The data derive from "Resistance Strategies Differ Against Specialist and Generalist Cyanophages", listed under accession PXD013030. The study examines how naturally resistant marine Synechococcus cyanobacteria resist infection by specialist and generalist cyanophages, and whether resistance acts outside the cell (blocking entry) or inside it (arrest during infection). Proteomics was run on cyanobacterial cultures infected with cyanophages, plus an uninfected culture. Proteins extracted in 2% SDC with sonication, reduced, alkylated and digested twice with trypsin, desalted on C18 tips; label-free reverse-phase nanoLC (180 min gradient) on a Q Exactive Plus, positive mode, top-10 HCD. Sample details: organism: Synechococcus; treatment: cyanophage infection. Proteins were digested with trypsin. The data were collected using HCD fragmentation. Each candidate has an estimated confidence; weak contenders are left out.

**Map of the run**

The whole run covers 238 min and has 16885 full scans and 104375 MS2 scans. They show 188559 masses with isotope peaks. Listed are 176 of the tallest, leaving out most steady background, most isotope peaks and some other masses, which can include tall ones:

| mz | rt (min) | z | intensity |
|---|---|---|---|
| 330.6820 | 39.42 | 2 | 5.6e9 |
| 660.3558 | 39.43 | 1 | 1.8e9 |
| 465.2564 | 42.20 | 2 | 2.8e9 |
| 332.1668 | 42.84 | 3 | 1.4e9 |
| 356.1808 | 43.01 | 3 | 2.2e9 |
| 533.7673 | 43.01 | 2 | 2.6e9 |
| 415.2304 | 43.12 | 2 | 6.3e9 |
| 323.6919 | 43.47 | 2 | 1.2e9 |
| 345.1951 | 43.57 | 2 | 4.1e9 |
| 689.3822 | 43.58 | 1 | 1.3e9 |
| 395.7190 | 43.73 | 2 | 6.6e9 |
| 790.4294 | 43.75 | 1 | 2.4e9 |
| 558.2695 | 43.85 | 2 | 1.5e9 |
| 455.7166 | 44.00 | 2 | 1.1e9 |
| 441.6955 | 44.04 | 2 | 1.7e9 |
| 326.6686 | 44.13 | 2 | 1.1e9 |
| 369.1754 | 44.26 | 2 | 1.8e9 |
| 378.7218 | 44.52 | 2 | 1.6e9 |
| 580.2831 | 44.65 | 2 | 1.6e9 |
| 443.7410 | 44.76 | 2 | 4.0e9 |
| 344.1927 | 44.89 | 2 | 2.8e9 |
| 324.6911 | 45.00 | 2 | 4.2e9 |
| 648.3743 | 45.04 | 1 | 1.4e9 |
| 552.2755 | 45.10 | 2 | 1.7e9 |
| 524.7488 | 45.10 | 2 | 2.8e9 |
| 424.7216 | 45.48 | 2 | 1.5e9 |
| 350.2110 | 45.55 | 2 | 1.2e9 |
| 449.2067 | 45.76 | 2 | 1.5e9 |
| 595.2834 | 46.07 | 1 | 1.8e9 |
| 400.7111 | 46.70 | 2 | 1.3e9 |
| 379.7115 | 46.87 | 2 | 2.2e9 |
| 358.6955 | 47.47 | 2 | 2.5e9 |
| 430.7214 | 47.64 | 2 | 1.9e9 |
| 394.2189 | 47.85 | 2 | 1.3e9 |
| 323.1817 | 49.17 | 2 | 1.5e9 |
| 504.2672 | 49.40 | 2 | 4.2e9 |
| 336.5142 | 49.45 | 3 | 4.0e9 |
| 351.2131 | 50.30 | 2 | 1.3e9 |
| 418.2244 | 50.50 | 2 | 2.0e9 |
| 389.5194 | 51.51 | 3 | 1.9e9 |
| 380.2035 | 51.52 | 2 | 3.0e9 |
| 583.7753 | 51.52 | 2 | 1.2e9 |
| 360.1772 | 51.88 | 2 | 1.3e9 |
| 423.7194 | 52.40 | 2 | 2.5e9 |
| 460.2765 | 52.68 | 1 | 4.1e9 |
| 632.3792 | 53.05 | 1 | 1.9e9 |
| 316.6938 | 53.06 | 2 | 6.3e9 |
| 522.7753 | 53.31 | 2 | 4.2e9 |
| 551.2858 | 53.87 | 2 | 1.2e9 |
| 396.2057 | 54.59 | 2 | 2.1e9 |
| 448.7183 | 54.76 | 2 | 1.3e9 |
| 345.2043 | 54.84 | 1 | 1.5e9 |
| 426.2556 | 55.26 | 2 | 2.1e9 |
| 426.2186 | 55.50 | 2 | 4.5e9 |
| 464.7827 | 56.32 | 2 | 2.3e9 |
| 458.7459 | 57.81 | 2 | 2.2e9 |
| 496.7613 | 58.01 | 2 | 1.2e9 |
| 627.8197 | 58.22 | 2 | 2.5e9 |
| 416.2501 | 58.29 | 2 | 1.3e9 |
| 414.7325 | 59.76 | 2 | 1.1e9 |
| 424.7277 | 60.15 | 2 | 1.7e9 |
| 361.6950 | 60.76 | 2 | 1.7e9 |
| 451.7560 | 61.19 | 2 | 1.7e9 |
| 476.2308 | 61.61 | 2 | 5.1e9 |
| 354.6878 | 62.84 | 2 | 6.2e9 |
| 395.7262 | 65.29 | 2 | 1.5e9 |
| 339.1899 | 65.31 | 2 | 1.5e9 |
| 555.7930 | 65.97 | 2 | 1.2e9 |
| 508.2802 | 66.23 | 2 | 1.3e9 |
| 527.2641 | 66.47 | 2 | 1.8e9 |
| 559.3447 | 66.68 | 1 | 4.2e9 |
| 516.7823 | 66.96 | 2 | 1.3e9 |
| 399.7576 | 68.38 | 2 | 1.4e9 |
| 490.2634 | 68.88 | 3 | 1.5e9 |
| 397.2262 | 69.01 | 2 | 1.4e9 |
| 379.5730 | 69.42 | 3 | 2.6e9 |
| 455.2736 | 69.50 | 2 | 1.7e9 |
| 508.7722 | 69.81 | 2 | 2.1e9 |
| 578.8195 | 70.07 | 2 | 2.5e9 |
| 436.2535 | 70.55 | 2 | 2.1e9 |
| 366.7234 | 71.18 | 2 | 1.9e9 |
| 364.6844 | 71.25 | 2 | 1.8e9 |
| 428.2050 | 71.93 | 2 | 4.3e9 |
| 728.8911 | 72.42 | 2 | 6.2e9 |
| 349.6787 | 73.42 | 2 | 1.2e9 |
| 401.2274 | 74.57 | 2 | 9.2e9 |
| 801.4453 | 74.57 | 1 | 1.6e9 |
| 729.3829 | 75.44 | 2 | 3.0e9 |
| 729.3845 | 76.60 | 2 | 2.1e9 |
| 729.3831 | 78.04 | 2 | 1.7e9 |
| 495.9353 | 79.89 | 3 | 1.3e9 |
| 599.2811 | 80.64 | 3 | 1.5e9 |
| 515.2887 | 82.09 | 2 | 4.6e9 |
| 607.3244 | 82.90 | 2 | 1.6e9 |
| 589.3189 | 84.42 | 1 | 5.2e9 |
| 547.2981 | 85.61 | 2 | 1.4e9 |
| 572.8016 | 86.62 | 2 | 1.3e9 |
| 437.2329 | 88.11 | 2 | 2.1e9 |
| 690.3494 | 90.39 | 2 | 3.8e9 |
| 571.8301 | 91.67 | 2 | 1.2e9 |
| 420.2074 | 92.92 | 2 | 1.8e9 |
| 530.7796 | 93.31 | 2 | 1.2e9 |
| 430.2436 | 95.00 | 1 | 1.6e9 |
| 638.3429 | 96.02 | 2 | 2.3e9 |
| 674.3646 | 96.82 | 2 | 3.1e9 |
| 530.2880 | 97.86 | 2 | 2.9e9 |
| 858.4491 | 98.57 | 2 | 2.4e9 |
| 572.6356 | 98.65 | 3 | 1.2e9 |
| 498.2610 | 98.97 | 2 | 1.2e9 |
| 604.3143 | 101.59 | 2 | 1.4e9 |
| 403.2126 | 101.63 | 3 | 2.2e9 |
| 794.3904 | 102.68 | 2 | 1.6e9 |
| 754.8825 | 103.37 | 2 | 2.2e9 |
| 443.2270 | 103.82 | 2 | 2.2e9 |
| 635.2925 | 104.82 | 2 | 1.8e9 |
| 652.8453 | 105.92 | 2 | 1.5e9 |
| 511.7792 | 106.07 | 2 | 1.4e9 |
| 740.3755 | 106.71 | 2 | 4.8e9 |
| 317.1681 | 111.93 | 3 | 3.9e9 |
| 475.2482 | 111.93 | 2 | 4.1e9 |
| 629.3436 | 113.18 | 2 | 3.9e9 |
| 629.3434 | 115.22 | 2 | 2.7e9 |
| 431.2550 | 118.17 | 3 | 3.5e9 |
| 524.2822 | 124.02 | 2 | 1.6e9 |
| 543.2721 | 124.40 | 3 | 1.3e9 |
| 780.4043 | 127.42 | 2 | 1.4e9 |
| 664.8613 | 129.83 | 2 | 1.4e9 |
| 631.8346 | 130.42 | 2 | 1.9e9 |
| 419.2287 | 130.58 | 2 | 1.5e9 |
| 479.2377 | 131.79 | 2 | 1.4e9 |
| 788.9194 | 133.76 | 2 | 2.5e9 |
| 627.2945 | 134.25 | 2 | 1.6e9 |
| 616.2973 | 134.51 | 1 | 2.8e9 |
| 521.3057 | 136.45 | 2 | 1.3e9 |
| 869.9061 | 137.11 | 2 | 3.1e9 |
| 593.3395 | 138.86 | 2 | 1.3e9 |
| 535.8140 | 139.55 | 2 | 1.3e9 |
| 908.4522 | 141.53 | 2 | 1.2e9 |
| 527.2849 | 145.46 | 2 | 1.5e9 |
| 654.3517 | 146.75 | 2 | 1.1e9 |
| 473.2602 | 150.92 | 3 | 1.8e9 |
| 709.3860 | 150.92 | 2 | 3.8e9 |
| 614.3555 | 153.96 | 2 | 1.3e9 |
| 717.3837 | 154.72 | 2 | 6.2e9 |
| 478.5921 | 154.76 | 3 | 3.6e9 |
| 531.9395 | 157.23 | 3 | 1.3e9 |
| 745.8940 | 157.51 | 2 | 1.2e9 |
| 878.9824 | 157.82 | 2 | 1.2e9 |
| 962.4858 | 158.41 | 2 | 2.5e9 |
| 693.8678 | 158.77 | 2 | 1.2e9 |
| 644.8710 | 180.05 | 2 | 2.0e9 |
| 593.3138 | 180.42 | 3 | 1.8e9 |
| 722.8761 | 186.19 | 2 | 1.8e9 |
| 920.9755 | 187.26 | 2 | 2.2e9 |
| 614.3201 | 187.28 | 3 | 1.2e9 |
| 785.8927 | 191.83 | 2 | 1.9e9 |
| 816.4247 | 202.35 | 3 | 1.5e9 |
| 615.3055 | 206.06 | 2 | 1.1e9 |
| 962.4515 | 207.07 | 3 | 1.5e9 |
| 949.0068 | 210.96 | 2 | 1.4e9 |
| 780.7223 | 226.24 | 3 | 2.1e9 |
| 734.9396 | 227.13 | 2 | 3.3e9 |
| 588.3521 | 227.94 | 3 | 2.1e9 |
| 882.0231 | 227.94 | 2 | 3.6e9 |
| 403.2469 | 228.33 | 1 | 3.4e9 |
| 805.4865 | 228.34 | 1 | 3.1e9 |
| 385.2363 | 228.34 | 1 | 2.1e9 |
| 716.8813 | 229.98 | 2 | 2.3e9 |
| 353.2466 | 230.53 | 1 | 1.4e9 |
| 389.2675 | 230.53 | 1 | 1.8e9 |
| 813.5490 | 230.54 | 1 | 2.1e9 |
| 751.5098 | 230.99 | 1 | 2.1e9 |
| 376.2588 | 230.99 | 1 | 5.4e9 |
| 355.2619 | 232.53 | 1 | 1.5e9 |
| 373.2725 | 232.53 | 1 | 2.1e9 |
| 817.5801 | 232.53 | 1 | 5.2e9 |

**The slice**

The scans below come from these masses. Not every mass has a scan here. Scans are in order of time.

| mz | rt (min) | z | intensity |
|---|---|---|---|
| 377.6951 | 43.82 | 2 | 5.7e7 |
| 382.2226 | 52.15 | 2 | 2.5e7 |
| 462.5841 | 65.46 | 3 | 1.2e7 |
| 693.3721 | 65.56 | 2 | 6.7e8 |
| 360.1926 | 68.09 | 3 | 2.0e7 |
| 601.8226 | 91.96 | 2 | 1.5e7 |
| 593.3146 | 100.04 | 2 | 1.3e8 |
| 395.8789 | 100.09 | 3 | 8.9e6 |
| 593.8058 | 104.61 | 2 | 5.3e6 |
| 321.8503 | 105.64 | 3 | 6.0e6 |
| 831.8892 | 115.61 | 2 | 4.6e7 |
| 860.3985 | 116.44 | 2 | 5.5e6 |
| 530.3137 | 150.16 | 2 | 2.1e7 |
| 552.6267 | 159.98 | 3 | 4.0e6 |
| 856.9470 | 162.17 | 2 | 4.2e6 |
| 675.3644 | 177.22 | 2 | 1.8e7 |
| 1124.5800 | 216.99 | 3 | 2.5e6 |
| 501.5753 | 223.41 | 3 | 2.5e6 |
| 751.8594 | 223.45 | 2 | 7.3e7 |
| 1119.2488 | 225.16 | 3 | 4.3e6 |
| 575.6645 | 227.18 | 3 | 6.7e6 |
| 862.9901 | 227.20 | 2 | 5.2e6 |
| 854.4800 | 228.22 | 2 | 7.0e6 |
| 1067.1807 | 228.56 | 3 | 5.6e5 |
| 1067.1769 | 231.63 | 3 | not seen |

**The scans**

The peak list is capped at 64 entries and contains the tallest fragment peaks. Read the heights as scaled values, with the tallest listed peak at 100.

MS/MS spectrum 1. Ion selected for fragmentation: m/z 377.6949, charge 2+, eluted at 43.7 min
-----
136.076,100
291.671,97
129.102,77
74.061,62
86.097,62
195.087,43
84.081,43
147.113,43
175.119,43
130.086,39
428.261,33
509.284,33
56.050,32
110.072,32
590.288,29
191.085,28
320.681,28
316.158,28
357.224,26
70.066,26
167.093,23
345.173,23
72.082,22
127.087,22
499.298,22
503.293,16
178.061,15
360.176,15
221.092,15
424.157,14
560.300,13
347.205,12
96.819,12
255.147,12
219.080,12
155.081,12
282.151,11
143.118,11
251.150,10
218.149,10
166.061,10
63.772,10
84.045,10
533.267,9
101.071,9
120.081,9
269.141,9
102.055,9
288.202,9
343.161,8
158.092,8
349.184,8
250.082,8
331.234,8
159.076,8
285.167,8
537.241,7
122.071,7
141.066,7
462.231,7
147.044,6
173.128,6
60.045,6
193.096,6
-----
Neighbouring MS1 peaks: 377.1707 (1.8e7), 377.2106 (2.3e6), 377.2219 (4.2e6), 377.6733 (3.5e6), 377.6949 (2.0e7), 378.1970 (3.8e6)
Best match: GHNDLAK
Match probability: 98%
Peak labels:
- 129.102: y1-H2O+
- 86.097: L/I immonium
- 195.087: b2+
- 84.081: K-NH3 immonium
- 147.113: y1+
- 130.086: y1-NH3+
- 110.072: H immonium
- 167.093: a2+
- 424.157: b4+
- 560.300: y5+
- 218.149: y2+
- 343.161: internal-NDL
- 349.184: y6++
- 331.234: y3+
- 537.241: b5+

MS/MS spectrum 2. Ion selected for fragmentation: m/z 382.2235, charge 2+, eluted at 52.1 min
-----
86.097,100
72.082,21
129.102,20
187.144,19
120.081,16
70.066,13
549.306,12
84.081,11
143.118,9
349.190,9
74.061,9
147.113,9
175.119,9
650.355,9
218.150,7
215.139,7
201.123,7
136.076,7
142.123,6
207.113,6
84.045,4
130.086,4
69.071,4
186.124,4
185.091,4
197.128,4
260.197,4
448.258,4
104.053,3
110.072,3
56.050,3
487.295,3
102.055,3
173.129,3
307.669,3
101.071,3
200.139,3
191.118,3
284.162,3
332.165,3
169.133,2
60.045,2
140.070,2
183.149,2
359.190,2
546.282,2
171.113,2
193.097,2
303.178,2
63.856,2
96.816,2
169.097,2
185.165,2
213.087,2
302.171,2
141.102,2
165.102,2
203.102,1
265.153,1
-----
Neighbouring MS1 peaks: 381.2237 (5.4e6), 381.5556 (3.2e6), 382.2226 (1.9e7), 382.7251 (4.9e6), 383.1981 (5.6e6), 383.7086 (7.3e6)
Best match: not identified

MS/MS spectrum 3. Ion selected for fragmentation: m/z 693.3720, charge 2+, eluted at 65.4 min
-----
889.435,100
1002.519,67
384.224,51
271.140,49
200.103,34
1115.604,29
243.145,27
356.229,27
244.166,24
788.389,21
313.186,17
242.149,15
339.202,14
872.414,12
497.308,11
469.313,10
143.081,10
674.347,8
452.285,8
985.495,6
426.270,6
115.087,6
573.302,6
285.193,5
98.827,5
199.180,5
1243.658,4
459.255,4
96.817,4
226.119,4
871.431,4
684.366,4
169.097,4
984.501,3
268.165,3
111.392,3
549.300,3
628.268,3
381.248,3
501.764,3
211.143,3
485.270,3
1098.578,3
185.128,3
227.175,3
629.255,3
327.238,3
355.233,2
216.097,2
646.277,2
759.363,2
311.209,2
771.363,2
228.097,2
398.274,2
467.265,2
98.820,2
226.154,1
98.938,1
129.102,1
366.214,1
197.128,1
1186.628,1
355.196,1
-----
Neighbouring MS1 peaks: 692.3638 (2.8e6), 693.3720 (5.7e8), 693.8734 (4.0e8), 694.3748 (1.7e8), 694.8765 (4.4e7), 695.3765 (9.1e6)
Best match: AAGALITNTNSQPK
Match probability: 99%
Peak labels:
- 889.435: y8+
- 1002.519: y9+
- 384.224: b5+
- 271.140: b4+
- 200.103: b3+
- 1115.604: y10+
- 243.145: a4+
- 356.229: a5+
- 244.166: y2+
- 788.389: y7+
- 313.186: internal-AGAL
- 242.149: internal-GAL
- 872.414: y8-NH3+
- 497.308: b6+
- 469.313: a6+
- 143.081: b2+
- 674.347: y6+
- 985.495: y9-NH3+
- 115.087: a2+
- 573.302: y5+
- 199.180: internal-LI-CO
- 1243.658: y12+
- 459.255: y4+
- 226.119: internal-QP
- 871.431: y8-H2O+
- 684.366: precursor-H2O++
- 984.501: y9-H2O+
- 549.300: y10-H2O++
- 501.764: y9++
- 1098.578: y10-NH3+
- 185.128: internal-AL
- 227.175: internal-LI
- 355.233: internal-GALI
- 216.097: internal-TN
- 771.363: y7-NH3+
- 226.154: y2-H2O+
- 129.102: y1-H2O+
- 366.214: b5-H2O+
- 355.196: y3-NH3+

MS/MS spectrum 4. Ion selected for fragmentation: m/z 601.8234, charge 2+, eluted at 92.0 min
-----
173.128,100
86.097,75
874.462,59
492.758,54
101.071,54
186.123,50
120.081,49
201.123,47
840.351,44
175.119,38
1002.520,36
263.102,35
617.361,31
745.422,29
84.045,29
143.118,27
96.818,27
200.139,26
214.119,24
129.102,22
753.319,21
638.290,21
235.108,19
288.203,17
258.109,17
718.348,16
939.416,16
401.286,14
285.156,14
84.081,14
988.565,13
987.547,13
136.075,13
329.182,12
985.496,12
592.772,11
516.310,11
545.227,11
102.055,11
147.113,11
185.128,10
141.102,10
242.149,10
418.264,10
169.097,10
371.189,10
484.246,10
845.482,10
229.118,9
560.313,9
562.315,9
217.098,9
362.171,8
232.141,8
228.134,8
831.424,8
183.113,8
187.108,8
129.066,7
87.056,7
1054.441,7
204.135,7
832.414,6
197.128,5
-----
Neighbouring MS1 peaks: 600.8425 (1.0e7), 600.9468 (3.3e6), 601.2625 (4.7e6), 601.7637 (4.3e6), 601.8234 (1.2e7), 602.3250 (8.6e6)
Best match: SLQEQTDIIR
Match probability: 99%
Peak labels:
- 173.128: a2+
- 86.097: L/I immonium
- 874.462: y7+
- 492.758: y8-H2O++
- 101.071: Q immonium
- 201.123: b2+
- 175.119: y1+
- 1002.520: y8+
- 617.361: y5+
- 745.422: y6+
- 84.045: E-H2O immonium
- 288.203: y2+
- 258.109: internal-QE
- 401.286: y3+
- 329.182: b3+
- 985.496: y8-NH3+
- 516.310: y4+
- 102.055: E immonium
- 242.149: internal-LQ
- 371.189: internal-LQE
- 229.118: internal-DI
- 183.113: b2-H2O+

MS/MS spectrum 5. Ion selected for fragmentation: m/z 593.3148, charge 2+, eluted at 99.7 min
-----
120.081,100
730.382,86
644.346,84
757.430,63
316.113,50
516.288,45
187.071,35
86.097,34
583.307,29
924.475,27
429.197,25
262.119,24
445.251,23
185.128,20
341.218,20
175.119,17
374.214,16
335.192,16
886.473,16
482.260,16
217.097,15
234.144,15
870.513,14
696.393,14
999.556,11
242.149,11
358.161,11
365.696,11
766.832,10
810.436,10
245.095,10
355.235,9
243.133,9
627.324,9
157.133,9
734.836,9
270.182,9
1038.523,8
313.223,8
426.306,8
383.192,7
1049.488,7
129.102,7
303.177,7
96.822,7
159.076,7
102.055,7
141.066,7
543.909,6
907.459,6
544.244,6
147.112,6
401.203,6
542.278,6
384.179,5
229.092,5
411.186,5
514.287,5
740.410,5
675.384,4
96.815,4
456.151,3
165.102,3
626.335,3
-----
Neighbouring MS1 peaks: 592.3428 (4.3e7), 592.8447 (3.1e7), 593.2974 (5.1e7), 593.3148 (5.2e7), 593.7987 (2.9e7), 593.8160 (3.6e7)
Best match: ADELLQAAAQR
Match probability: 99%
Peak labels:
- 644.346: y6+
- 757.430: y7+
- 316.113: b3+
- 516.288: y5+
- 187.071: b2+
- 86.097: L/I immonium
- 429.197: b4+
- 445.251: y4+
- 175.119: y1+
- 374.214: y3+
- 870.513: y8+
- 999.556: y9+
- 242.149: internal-LQ
- 358.161: internal-DEL
- 355.235: internal-LLQ
- 243.133: internal-EL
- 627.324: y6-NH3+
- 303.177: y2+
- 159.076: a2+
- 102.055: E immonium
- 401.203: a4+
- 542.278: b5+
- 411.186: b4-H2O+
- 514.287: a5+
- 740.410: y7-NH3+

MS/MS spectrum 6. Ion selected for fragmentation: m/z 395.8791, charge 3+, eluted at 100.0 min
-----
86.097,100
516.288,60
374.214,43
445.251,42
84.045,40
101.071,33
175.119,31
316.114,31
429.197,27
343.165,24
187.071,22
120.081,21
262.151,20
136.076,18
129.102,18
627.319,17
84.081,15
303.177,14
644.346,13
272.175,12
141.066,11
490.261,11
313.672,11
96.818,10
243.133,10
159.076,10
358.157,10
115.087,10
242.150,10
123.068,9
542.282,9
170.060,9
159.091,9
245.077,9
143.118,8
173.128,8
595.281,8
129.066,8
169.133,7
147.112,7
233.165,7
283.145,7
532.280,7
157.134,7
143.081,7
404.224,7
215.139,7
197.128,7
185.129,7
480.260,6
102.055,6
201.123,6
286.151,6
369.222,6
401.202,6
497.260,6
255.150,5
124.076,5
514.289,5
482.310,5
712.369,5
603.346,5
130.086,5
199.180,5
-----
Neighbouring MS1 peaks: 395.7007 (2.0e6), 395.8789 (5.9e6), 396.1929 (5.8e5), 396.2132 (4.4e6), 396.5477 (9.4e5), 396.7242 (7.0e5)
Same neutral mass as scan 5, in a different charge state and at about the same time. The peaks in common include that scan's b4+, b5+, y1+, y2+, y3+, y4+, y5+ and y6+.
Best match: ADELLQAAAQR
Match probability: 99%
Peak labels:
- 86.097: L/I immonium
- 516.288: y5+
- 374.214: y3+
- 445.251: y4+
- 84.045: E-H2O immonium
- 101.071: Q immonium
- 175.119: y1+
- 316.114: b3+
- 429.197: b4+
- 187.071: b2+
- 627.319: y6-NH3+
- 303.177: y2+
- 644.346: y6+
- 243.133: internal-EL
- 159.076: a2+
- 115.087: internal-AA-CO
- 242.150: internal-LQ
- 542.282: b5+
- 245.077: internal-DE
- 143.081: internal-AA
- 215.139: internal-EL-CO
- 102.055: E immonium
- 286.151: y2-NH3+
- 401.202: a4+
- 514.289: a5+

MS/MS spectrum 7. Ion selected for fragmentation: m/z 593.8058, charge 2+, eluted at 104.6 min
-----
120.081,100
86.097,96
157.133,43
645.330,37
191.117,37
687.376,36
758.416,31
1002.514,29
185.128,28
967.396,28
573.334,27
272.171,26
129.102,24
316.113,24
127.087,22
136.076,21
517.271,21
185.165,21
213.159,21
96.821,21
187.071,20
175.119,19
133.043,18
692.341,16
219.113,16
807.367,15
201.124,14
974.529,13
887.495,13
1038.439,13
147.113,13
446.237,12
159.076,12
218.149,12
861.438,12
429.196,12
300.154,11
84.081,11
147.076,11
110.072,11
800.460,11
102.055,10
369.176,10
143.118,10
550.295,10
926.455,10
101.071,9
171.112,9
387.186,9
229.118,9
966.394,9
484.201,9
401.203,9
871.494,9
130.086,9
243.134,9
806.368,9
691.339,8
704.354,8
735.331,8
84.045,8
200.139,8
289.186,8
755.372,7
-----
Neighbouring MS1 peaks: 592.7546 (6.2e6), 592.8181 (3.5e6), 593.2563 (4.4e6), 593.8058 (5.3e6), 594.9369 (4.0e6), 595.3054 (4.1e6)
Compared with scan 6, this peptide measures about 0.98 Da heavier. Shared peaks include scan 6's b2+, b3+, b4+ and y1+. Shifted by that mass: that scan's y4+ to 446.237, y5+ to 517.271, y6+ to 645.330.
Best match: ADELLQAAAQ(deam)R
Match probability: 95%
Peak labels:
- 86.097: L/I immonium
- 645.330: y6+
- 758.416: y7+
- 316.113: b3+
- 517.271: y5+
- 187.071: b2+
- 175.119: y1+
- 446.237: y4+
- 159.076: a2+
- 429.196: b4+
- 102.055: E immonium
- 101.071: Q immonium
- 401.203: a4+
- 871.494: y8+
- 84.045: E-H2O immonium

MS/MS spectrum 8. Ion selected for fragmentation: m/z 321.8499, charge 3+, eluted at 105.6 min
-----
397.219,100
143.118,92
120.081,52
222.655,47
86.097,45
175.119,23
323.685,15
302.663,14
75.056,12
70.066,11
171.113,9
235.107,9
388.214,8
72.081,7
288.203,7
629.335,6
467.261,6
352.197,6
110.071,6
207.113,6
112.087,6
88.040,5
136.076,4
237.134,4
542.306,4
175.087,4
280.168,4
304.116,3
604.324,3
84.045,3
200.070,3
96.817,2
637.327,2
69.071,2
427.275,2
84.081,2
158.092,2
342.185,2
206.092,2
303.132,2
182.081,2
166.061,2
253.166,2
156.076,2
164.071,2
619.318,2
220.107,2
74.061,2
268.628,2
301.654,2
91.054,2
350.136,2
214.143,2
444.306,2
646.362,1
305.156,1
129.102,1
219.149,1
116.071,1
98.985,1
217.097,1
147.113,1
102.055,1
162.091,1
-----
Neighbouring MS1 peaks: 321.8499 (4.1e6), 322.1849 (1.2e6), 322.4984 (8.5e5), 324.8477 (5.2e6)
Best match: GIFSDLRR
Match probability: 99%
Peak labels:
- 397.219: y6++
- 143.118: a2+
- 120.081: F immonium
- 222.655: y3++
- 86.097: L/I immonium
- 175.119: y1+
- 323.685: y5++
- 171.113: b2+
- 235.107: internal-FS
- 388.214: y6-H2O++
- 629.335: y5-NH3+
- 207.113: internal-FS-CO
- 112.087: R-NH3 immonium
- 88.040: D immonium
- 542.306: y4-NH3+
- 280.168: y4++
- 427.275: y3-NH3+
- 158.092: y1-NH3+
- 350.136: internal-FSD
- 214.143: y3-NH3++
- 444.306: y3+
- 646.362: y5+
- 217.097: internal-FS-H2O

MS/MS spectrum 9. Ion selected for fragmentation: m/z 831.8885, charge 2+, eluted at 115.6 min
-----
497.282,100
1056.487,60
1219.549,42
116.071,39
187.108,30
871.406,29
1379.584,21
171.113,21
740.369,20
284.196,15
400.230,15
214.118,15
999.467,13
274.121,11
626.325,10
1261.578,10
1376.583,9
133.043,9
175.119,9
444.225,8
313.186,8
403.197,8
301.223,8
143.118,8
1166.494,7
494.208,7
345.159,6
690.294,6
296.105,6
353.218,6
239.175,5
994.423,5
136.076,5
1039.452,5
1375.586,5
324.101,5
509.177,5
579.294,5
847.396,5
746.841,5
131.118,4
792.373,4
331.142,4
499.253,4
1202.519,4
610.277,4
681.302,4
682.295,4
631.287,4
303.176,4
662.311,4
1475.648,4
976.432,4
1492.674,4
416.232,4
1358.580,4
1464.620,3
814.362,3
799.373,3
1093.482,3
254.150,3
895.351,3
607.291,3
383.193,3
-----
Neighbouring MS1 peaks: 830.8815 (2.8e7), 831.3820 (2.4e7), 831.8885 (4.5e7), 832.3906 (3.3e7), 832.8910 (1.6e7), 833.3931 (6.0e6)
Best match: VALC(cam)YGQMNEPPGAR
Match probability: 99%
Peak labels:
- 497.282: y5+
- 1056.487: y10+
- 1219.549: y11+
- 871.406: y8+
- 1379.584: y12+
- 171.113: b2+
- 740.369: y7+
- 284.196: b3+
- 400.230: y4+
- 999.467: y9+
- 274.121: internal-LC(cam)
- 626.325: y6+
- 133.043: C(cam) immonium
- 175.119: y1+
- 444.225: b4+
- 143.118: a2+
- 1166.494: b10+
- 494.208: internal-LC(cam)YG
- 345.159: internal-ALC(cam)
- 690.294: y12++
- 296.105: internal-C(cam)Y-CO
- 136.076: Y immonium
- 1039.452: y10-NH3+
- 324.101: internal-C(cam)Y
- 509.177: internal-C(cam)YGQ
- 579.294: a5+
- 746.841: y13++
- 792.373: b7+
- 1202.519: y11-NH3+
- 610.277: y11++
- 303.176: y3+
- 1475.648: y13-NH3+
- 1492.674: y13+
- 416.232: a4+
- 607.291: b5+

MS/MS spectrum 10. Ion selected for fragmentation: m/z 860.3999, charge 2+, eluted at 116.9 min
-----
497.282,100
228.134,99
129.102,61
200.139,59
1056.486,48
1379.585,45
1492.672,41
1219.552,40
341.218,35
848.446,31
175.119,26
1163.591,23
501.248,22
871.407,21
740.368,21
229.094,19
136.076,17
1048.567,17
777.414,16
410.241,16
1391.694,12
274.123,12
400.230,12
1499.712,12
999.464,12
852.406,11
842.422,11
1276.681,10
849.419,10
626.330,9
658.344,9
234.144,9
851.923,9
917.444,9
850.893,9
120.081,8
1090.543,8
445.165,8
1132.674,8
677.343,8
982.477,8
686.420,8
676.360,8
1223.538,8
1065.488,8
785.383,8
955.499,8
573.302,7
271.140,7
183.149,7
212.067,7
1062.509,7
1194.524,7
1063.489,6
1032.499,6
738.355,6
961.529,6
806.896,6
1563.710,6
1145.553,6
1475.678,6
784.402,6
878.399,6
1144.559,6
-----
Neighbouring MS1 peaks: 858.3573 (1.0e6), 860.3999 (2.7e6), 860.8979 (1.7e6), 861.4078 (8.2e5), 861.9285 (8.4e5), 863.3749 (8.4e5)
Compared with scan 9, this peptide measures about 57.02 Da heavier. Shared peaks include scan 9's y6+, y7+, y8+, y9+, y10+, y11+, y12+ and y13+. Shifted by that mass: that scan's b2+ to 228.134, b3+ to 341.218, b4+ to 501.248.
Best match: (cam)-VALC(cam)YGQMNEPPGAR
Match probability: 85%
Peak labels:
- 497.282: y5+
- 228.134: b2+
- 129.102: a1+
- 200.139: a2+
- 1056.486: y10+
- 1379.585: y12+
- 1492.672: y13+
- 1219.552: y11+
- 341.218: b3+
- 175.119: y1+
- 501.248: b4+
- 871.407: y8+
- 740.368: y7+
- 136.076: Y immonium
- 274.123: internal-LC(cam)
- 400.230: y4+
- 999.464: y9+
- 626.330: y6+
- 1563.710: y14+

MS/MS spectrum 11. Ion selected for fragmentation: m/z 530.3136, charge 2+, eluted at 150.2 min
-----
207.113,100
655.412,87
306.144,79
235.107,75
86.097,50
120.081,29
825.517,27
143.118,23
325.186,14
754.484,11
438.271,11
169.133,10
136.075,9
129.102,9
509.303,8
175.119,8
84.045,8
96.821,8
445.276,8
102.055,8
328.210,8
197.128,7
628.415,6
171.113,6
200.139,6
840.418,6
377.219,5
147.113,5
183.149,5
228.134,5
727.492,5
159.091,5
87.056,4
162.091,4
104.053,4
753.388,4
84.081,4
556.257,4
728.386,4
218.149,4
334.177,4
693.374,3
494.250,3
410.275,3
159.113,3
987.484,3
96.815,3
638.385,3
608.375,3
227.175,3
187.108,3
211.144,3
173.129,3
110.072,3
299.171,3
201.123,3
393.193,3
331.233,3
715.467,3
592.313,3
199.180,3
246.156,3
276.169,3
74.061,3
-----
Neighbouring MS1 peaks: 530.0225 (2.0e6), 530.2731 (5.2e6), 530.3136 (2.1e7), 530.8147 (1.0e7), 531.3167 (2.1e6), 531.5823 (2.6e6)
Best match: SFAVPINLAK
Match probability: 99%
Peak labels:
- 207.113: a2+
- 655.412: y6+
- 306.144: b3+
- 235.107: b2+
- 86.097: L/I immonium
- 120.081: F immonium
- 825.517: y8+
- 143.118: internal-AV-CO
- 325.186: internal-PIN
- 754.484: y7+
- 438.271: internal-PINL
- 169.133: internal-VP-CO
- 129.102: y1-H2O+
- 445.276: y4+
- 328.210: y6++
- 197.128: internal-VP
- 171.113: internal-AV
- 200.139: y2-H2O+
- 147.113: y1+
- 183.149: internal-PI-CO
- 228.134: internal-IN
- 87.056: N immonium
- 84.081: K-NH3 immonium
- 218.149: y2+
- 638.385: y6-NH3+
- 211.144: internal-PI
- 299.171: internal-NLA
- 201.123: y2-NH3+
- 331.233: y3+

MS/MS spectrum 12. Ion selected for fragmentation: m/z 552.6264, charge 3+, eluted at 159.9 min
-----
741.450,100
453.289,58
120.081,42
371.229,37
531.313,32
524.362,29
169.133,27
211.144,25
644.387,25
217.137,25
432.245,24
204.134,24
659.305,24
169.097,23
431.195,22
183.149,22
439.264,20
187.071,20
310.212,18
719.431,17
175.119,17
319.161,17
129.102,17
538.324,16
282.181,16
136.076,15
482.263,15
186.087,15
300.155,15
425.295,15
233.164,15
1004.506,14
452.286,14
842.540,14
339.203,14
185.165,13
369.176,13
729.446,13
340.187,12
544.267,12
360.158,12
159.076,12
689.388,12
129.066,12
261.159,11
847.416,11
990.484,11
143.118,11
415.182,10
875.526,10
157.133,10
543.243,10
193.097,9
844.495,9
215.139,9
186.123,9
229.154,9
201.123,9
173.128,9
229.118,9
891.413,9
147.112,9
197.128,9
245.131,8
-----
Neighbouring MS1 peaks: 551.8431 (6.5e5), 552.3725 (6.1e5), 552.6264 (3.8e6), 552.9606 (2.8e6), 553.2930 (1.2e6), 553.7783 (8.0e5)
Best match: LMDAIDAGQPLVLDGK
Match probability: 99%
Peak labels:
- 741.450: y7+
- 371.229: y7++
- 531.313: y5+
- 217.137: a2+
- 432.245: y4+
- 204.134: y2+
- 659.305: b6+
- 431.195: b4+
- 310.212: internal-PLV
- 319.161: y3+
- 129.102: y1-H2O+
- 538.324: internal-PLVLD
- 300.155: internal-DAI
- 339.203: internal-QPL
- 360.158: b3+
- 415.182: internal-DAID
- 186.123: y2-H2O+
- 147.112: y1+
- 245.131: b2+

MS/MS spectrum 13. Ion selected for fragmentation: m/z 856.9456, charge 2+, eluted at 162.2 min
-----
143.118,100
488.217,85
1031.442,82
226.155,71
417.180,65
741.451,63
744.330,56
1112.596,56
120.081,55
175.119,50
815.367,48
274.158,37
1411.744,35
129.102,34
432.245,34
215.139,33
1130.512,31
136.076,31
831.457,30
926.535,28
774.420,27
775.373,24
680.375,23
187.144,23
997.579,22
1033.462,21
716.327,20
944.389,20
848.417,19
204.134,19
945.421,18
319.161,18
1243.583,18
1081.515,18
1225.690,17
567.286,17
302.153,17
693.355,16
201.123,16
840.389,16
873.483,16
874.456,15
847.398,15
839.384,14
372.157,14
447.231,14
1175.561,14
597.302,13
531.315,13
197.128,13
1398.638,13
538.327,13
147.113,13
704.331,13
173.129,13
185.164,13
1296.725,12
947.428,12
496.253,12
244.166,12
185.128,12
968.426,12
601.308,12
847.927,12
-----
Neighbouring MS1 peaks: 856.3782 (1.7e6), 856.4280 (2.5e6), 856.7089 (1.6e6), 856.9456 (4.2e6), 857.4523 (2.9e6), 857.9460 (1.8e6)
Compared with scan 12, the neutral mass is about 57.02 Da heavier. The peaks in common include that scan's y1+, y2+, y3+, y4+, y5+ and y7+. Moved by the same mass: that scan's b2+ to 302.153, b3+ to 417.180, b4+ to 488.217, b6+ to 716.327.
Best match: (cam)-LMDAIDAGQPLVLDGK
Match probability: 60%
Alternative assignments: LM(cam)DAIDAGQPLVLDGK (prob. 10%)
The doubt is over which residue is modified.
Peak labels for the first candidate:
- 143.118: a1+
- 488.217: b4+
- 417.180: b3+
- 741.451: y7+
- 1112.596: y11+
- 274.158: a2+
- 1411.744: y14+
- 129.102: y1-H2O+
- 432.245: y4+
- 926.535: y9+
- 716.327: b6+
- 204.134: y2+
- 319.161: y3+
- 1225.690: y12+
- 302.153: b2+
- 531.315: y5+
- 538.327: internal-PLVLD
- 147.113: y1+
- 1296.725: y13+
- 601.308: b5+

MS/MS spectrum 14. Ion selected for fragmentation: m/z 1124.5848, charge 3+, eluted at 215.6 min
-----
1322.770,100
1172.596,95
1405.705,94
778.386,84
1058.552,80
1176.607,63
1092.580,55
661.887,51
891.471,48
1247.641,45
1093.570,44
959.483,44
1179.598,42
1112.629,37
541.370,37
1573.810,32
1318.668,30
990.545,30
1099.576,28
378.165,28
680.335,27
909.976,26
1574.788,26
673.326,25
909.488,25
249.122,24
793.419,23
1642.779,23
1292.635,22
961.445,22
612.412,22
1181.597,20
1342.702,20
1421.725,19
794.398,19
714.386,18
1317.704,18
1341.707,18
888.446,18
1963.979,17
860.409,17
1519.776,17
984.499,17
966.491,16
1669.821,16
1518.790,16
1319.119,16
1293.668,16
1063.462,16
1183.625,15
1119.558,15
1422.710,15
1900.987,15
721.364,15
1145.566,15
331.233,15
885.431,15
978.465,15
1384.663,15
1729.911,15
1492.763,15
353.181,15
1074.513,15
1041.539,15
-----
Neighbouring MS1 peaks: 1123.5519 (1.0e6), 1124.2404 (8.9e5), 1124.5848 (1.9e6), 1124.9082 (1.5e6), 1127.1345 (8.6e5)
Best match: VPYIQTDAAVNPGNSGGPLISAAGEVIGM(ox)NTAIR at M+2
Match probability: 85%
Peak labels:
- 1172.596: b11+
- 1405.705: y14+
- 778.386: y7+
- 1058.552: b10+
- 1176.607: y11+
- 891.471: y8+
- 1247.641: y12+
- 959.483: b9+
- 1318.668: y13+
- 990.545: y9+
- 1099.576: y23++
- 1342.702: y14-CH4SO+ iso1
- 714.386: y7-CH4SO+
- 1341.707: y14-CH4SO+
- 888.446: b8+
- 1518.790: y15+
- 1422.710: b14-H2O+
- 721.364: y6+

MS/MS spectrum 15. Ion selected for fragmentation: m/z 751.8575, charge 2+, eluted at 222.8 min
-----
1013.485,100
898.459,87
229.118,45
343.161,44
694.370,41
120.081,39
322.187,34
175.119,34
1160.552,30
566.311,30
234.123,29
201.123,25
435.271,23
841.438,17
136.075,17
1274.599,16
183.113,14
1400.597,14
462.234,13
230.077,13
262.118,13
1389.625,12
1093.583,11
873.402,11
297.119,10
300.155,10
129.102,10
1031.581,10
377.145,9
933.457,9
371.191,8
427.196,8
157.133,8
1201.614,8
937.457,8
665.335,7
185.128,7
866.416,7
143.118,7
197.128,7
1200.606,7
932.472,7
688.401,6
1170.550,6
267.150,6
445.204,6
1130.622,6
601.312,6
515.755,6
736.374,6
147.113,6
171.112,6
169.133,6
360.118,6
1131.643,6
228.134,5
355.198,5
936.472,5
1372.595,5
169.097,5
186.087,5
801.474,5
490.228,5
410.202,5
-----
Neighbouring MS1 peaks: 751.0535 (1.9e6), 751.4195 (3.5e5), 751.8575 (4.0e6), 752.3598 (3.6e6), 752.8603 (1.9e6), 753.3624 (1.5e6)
Best match: LDNFDGFQMLFR
Match probability: 99%
Peak labels:
- 1013.485: y8+
- 898.459: y7+
- 229.118: b2+
- 343.161: b3+
- 694.370: y5+
- 120.081: F immonium
- 322.187: y2+
- 175.119: y1+
- 1160.552: y9+
- 566.311: y4+
- 234.123: internal-NF-CO
- 201.123: a2+
- 435.271: y3+
- 841.438: y6+
- 1274.599: y10+
- 462.234: a4+
- 230.077: internal-DN
- 262.118: internal-NF
- 1389.625: y11+
- 377.145: internal-DNF
- 1372.595: y11-NH3+
- 490.228: b4+

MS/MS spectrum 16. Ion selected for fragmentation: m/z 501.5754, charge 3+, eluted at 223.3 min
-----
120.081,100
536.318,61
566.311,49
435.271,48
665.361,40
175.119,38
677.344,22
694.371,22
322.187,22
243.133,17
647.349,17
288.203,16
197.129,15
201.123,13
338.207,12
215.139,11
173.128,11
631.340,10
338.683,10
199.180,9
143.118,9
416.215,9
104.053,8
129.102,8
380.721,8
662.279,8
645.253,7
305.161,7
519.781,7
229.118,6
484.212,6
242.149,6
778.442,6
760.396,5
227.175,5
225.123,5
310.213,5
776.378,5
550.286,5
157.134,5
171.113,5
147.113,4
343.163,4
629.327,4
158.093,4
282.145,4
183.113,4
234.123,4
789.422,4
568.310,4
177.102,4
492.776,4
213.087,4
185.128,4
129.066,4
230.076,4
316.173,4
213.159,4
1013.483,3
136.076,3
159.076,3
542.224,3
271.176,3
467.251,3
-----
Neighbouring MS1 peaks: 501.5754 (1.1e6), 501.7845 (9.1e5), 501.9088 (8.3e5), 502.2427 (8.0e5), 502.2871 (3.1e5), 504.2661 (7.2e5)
Same neutral mass as scan 15, in a different charge state and at about the same time. Shared peaks include that scan's b2+, b3+, y1+, y2+, y3+, y4+, y5+ and y8+.
Best match: LDNFDGFQMLFR
Match probability: 99%
Peak labels:
- 120.081: F immonium
- 566.311: y4+
- 435.271: y3+
- 175.119: y1+
- 677.344: y5-NH3+
- 694.371: y5+
- 322.187: y2+
- 201.123: a2+
- 104.053: M immonium
- 662.279: b6+
- 645.253: b6-NH3+
- 305.161: y2-NH3+
- 229.118: b2+
- 343.163: b3+
- 158.093: y1-NH3+
- 230.076: internal-DN
- 1013.483: y8+

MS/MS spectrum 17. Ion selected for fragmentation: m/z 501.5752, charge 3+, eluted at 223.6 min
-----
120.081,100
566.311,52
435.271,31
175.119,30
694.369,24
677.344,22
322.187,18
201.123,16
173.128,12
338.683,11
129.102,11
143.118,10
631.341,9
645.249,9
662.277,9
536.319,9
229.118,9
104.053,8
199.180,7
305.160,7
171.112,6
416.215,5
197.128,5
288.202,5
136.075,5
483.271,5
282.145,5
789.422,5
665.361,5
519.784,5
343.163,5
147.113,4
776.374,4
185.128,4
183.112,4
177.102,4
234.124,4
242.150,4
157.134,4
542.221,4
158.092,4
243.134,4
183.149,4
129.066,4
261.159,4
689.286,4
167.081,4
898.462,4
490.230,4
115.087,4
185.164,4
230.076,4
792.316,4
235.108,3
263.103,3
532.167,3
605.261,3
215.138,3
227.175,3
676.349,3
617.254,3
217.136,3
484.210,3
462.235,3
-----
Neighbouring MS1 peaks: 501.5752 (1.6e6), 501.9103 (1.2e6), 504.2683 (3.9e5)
Same precursor as scan 16 and at about the same time. Shared peaks include scan 16's b2+, b3+, b6+, y1+, y2+, y3+, y4+ and y5+.
Best match: LDNFDGFQMLFR
Match probability: 99%
Peak labels:
- 120.081: F immonium
- 566.311: y4+
- 435.271: y3+
- 175.119: y1+
- 694.369: y5+
- 677.344: y5-NH3+
- 322.187: y2+
- 201.123: a2+
- 645.249: b6-NH3+
- 662.277: b6+
- 229.118: b2+
- 104.053: M immonium
- 305.160: y2-NH3+
- 343.163: b3+
- 158.092: y1-NH3+
- 261.159: internal-LF
- 898.462: y7+
- 490.230: b4+
- 230.076: internal-DN
- 792.316: b7-NH3+
- 235.108: internal-FD-CO
- 263.103: internal-FD
- 605.261: b5+
- 462.235: a4+

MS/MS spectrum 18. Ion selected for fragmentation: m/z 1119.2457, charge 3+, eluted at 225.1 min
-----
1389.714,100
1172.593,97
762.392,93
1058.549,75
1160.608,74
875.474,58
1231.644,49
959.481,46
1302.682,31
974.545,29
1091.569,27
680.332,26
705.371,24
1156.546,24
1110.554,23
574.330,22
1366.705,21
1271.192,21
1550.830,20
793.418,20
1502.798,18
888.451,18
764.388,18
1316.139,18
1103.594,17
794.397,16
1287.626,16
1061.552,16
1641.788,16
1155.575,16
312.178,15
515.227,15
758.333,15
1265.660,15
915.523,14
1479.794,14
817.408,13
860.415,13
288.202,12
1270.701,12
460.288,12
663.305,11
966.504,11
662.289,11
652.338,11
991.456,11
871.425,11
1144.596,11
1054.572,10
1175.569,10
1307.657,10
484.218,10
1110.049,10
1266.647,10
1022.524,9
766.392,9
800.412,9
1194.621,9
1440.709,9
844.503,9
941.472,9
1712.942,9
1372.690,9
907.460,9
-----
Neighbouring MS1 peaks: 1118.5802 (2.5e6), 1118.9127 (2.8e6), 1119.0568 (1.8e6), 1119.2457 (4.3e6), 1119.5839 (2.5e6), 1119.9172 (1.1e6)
Best match: VPYIQTDAAVNPGNSGGPLISAAGEVIGMNTAIR at M+2
Match probability: 99%
Peak labels:
- 1389.714: y14+
- 1172.593: b11+
- 762.392: y7+
- 1058.549: b10+
- 1160.608: y11+
- 875.474: y8+
- 1231.644: y12+
- 959.481: b9+
- 1302.682: y13+
- 974.545: y9+
- 1091.569: y23++
- 705.371: y6+
- 574.330: y5+
- 1502.798: y15+
- 888.451: b8+
- 1103.594: y10+
- 1641.788: b17+
- 1155.575: b11-NH3+
- 817.408: b7+
- 288.202: y2+
- 460.288: y4+
- 871.425: b8-NH3+
- 1144.596: a11+
- 1440.709: b14+
- 941.472: b9-H2O+
- 1712.942: y17+
- 1372.690: y14-NH3+

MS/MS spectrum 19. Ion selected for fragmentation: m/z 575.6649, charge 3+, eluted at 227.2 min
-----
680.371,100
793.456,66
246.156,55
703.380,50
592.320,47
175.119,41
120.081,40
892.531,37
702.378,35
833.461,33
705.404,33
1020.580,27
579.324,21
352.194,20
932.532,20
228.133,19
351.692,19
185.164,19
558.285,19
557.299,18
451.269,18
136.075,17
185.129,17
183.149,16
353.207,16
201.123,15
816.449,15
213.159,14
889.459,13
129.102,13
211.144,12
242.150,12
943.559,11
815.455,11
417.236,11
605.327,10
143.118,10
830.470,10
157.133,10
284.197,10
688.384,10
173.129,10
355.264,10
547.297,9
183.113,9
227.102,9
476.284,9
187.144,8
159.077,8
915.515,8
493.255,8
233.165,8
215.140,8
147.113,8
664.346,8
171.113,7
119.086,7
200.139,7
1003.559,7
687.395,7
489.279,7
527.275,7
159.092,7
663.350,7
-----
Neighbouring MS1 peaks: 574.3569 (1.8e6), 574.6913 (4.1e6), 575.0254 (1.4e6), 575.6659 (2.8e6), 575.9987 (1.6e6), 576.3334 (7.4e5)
Best match: QHLNVLQVITQYLR
Match probability: 98%
Peak labels:
- 680.371: y5+
- 793.456: y6+
- 592.320: b5+
- 175.119: y1+
- 892.531: y7+
- 833.461: b7+
- 705.404: b6+
- 1020.580: y8+
- 579.324: y4+
- 932.532: b8+
- 228.133: internal-LN
- 185.164: internal-VL-CO
- 451.269: y3+
- 136.075: Y immonium
- 353.207: b6++
- 213.159: internal-VL
- 242.150: internal-LQ
- 815.455: b7-H2O+
- 417.236: b7++
- 688.384: b6-NH3+
- 187.144: internal-IT-CO
- 915.515: b8-NH3+
- 493.255: b4+
- 215.140: internal-IT
- 200.139: internal-LN-CO
- 1003.559: y8-NH3+
- 687.395: b6-H2O+
- 663.350: y5-NH3+

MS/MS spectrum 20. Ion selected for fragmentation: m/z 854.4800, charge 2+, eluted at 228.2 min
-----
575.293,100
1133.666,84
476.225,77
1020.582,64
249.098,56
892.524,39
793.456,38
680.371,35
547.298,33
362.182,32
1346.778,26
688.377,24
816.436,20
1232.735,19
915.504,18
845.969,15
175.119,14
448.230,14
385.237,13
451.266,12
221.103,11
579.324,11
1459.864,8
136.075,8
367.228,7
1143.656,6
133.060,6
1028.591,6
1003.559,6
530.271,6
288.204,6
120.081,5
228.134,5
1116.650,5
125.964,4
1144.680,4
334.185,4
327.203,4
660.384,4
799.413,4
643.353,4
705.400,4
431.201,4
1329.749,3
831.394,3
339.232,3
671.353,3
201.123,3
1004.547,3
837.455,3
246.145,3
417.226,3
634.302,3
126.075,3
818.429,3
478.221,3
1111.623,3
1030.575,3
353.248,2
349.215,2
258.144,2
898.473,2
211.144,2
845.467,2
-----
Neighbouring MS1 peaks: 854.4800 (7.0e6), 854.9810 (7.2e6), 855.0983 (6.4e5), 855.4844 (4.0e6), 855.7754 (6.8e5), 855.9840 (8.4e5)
Against scan 19, this peptide measures about 17.03 Da lighter. Shared peaks include scan 19's y1+, y3+, y4+, y5+, y6+, y7+ and y8+. Shifted by that mass: scan 19's b4+ to 476.225, b5+ to 575.293, b6+ to 688.377, b7+ to 816.436, b8+ to 915.504.
Best match: (pyro)-QHLNVLQVITQYLR
Match probability: 99%
Peak labels:
- 575.293: b5+
- 1133.666: y9+
- 476.225: b4+
- 1020.582: y8+
- 249.098: b2+
- 892.524: y7+
- 793.456: y6+
- 680.371: y5+
- 547.298: a5+
- 362.182: b3+
- 1346.778: y11+
- 688.377: b6+
- 816.436: b7+
- 1232.735: y10+
- 915.504: b8+
- 845.969: precursor-NH3++
- 175.119: y1+
- 448.230: a4+
- 451.266: y3+
- 221.103: a2+
- 579.324: y4+
- 1459.864: y12+
- 136.075: Y immonium
- 1028.591: b9+
- 1003.559: y8-NH3+
- 288.204: y2+
- 228.134: internal-LN
- 1116.650: y9-NH3+
- 334.185: a3+
- 327.203: internal-LNV
- 660.384: a6+
- 799.413: b7-NH3+
- 1329.749: y11-NH3+
- 671.353: b6-NH3+
- 1111.623: b10-H2O+
- 898.473: b8-NH3+
- 845.467: precursor-H2O++

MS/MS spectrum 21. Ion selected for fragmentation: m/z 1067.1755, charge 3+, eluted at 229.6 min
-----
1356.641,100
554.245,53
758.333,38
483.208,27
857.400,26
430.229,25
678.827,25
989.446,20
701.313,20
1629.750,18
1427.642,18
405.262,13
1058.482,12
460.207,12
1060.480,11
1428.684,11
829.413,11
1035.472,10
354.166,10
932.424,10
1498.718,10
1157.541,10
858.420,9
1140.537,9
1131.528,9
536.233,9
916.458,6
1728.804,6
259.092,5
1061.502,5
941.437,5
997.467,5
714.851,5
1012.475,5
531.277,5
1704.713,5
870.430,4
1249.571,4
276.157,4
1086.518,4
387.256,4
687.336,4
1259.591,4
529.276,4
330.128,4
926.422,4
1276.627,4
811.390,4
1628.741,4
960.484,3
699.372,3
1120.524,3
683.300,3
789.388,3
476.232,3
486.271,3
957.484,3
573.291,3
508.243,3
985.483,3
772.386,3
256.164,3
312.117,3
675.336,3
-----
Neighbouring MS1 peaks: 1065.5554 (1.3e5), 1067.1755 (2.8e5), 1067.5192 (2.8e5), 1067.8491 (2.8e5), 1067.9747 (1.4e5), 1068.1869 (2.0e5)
Best match: (pyro)-QIEEAFGVSAAASAGVVMAAPGAAAGGGGGEVAEEK
Match probability: 99%
Peak labels:
- 1356.641: y16+
- 554.245: b5+
- 758.333: b7+
- 483.208: b4+
- 857.400: b8+
- 678.827: y16++
- 989.446: y11+
- 701.313: b6+
- 1629.750: y19+
- 1060.480: y12+
- 829.413: a8+
- 354.166: b3+
- 932.424: y10+
- 1498.718: y18+
- 1157.541: b12+
- 1140.537: b12-NH3+
- 1131.528: y13+
- 536.233: b5-H2O+
- 1728.804: y20+
- 259.092: internal-EE
- 1061.502: precursor-NH3+++
- 997.467: b10-H2O+
- 276.157: y2+
- 1086.518: b11+
- 1259.591: y15+
- 330.128: internal-EEA
- 926.422: b9-H2O+
- 683.300: b6-H2O+
- 476.232: y4+
- 256.164: internal-GVV
- 312.117: internal-EEA-H2O

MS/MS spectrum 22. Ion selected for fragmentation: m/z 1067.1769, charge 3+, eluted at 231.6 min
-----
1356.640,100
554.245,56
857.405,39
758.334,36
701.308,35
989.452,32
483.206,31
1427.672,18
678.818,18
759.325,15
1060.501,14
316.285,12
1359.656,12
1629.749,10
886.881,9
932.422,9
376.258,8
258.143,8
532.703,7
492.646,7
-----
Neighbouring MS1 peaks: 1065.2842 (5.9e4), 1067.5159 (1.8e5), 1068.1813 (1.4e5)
Best match: Q(-nh3)IEEAFGVSAAASAGVVMAAPGAAAGGGGGEVAEEK
Match probability: 35%
Peak labels:
- 1356.640: y16+
- 554.245: b5+
- 857.405: b8+
- 758.334: b7+
- 701.308: b6+
- 989.452: y11+
- 483.206: b4+
- 1427.672: y17+
- 678.818: y16++
- 1060.501: y12+
- 1629.749: y19+
- 932.422: y10+
- 258.143: y2-H2O+

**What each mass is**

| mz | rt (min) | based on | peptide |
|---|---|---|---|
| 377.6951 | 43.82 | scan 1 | GHNDLAK |
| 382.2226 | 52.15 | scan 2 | unlabelled |
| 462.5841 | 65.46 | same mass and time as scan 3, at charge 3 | AAGALITNTNSQPK |
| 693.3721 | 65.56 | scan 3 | AAGALITNTNSQPK |
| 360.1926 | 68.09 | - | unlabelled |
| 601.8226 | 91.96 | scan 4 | SLQEQTDIIR |
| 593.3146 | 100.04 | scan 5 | ADELLQAAAQR |
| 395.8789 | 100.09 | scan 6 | ADELLQAAAQR |
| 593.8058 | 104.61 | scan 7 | ADELLQAAAQ(deam)R |
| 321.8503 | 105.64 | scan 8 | GIFSDLRR |
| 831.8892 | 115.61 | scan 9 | VALC(cam)YGQMNEPPGAR |
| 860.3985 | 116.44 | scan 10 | (cam)-VALC(cam)YGQMNEPPGAR |
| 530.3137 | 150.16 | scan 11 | SFAVPINLAK |
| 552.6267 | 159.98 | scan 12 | LMDAIDAGQPLVLDGK |
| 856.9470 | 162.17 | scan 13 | (cam)-LMDAIDAGQPLVLDGK (uncertain) |
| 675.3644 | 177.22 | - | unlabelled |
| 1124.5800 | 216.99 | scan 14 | VPYIQTDAAVNPGNSGGPLISAAGEVIGM(ox)NTAIR at M+2 |
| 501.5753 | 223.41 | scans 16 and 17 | LDNFDGFQMLFR |
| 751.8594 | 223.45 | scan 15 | LDNFDGFQMLFR |
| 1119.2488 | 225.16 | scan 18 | VPYIQTDAAVNPGNSGGPLISAAGEVIGMNTAIR at M+2 |
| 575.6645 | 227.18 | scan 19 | QHLNVLQVITQYLR |
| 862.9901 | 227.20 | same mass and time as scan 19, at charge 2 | QHLNVLQVITQYLR |
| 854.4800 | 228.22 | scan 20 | (pyro)-QHLNVLQVITQYLR |
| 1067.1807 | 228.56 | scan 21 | (pyro)-QIEEAFGVSAAASAGVVMAAPGAAAGGGGGEVAEEK |
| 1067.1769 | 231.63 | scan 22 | Q(-nh3)IEEAFGVSAAASAGVVMAAPGAAAGGGGGEVAEEK (only a guess) |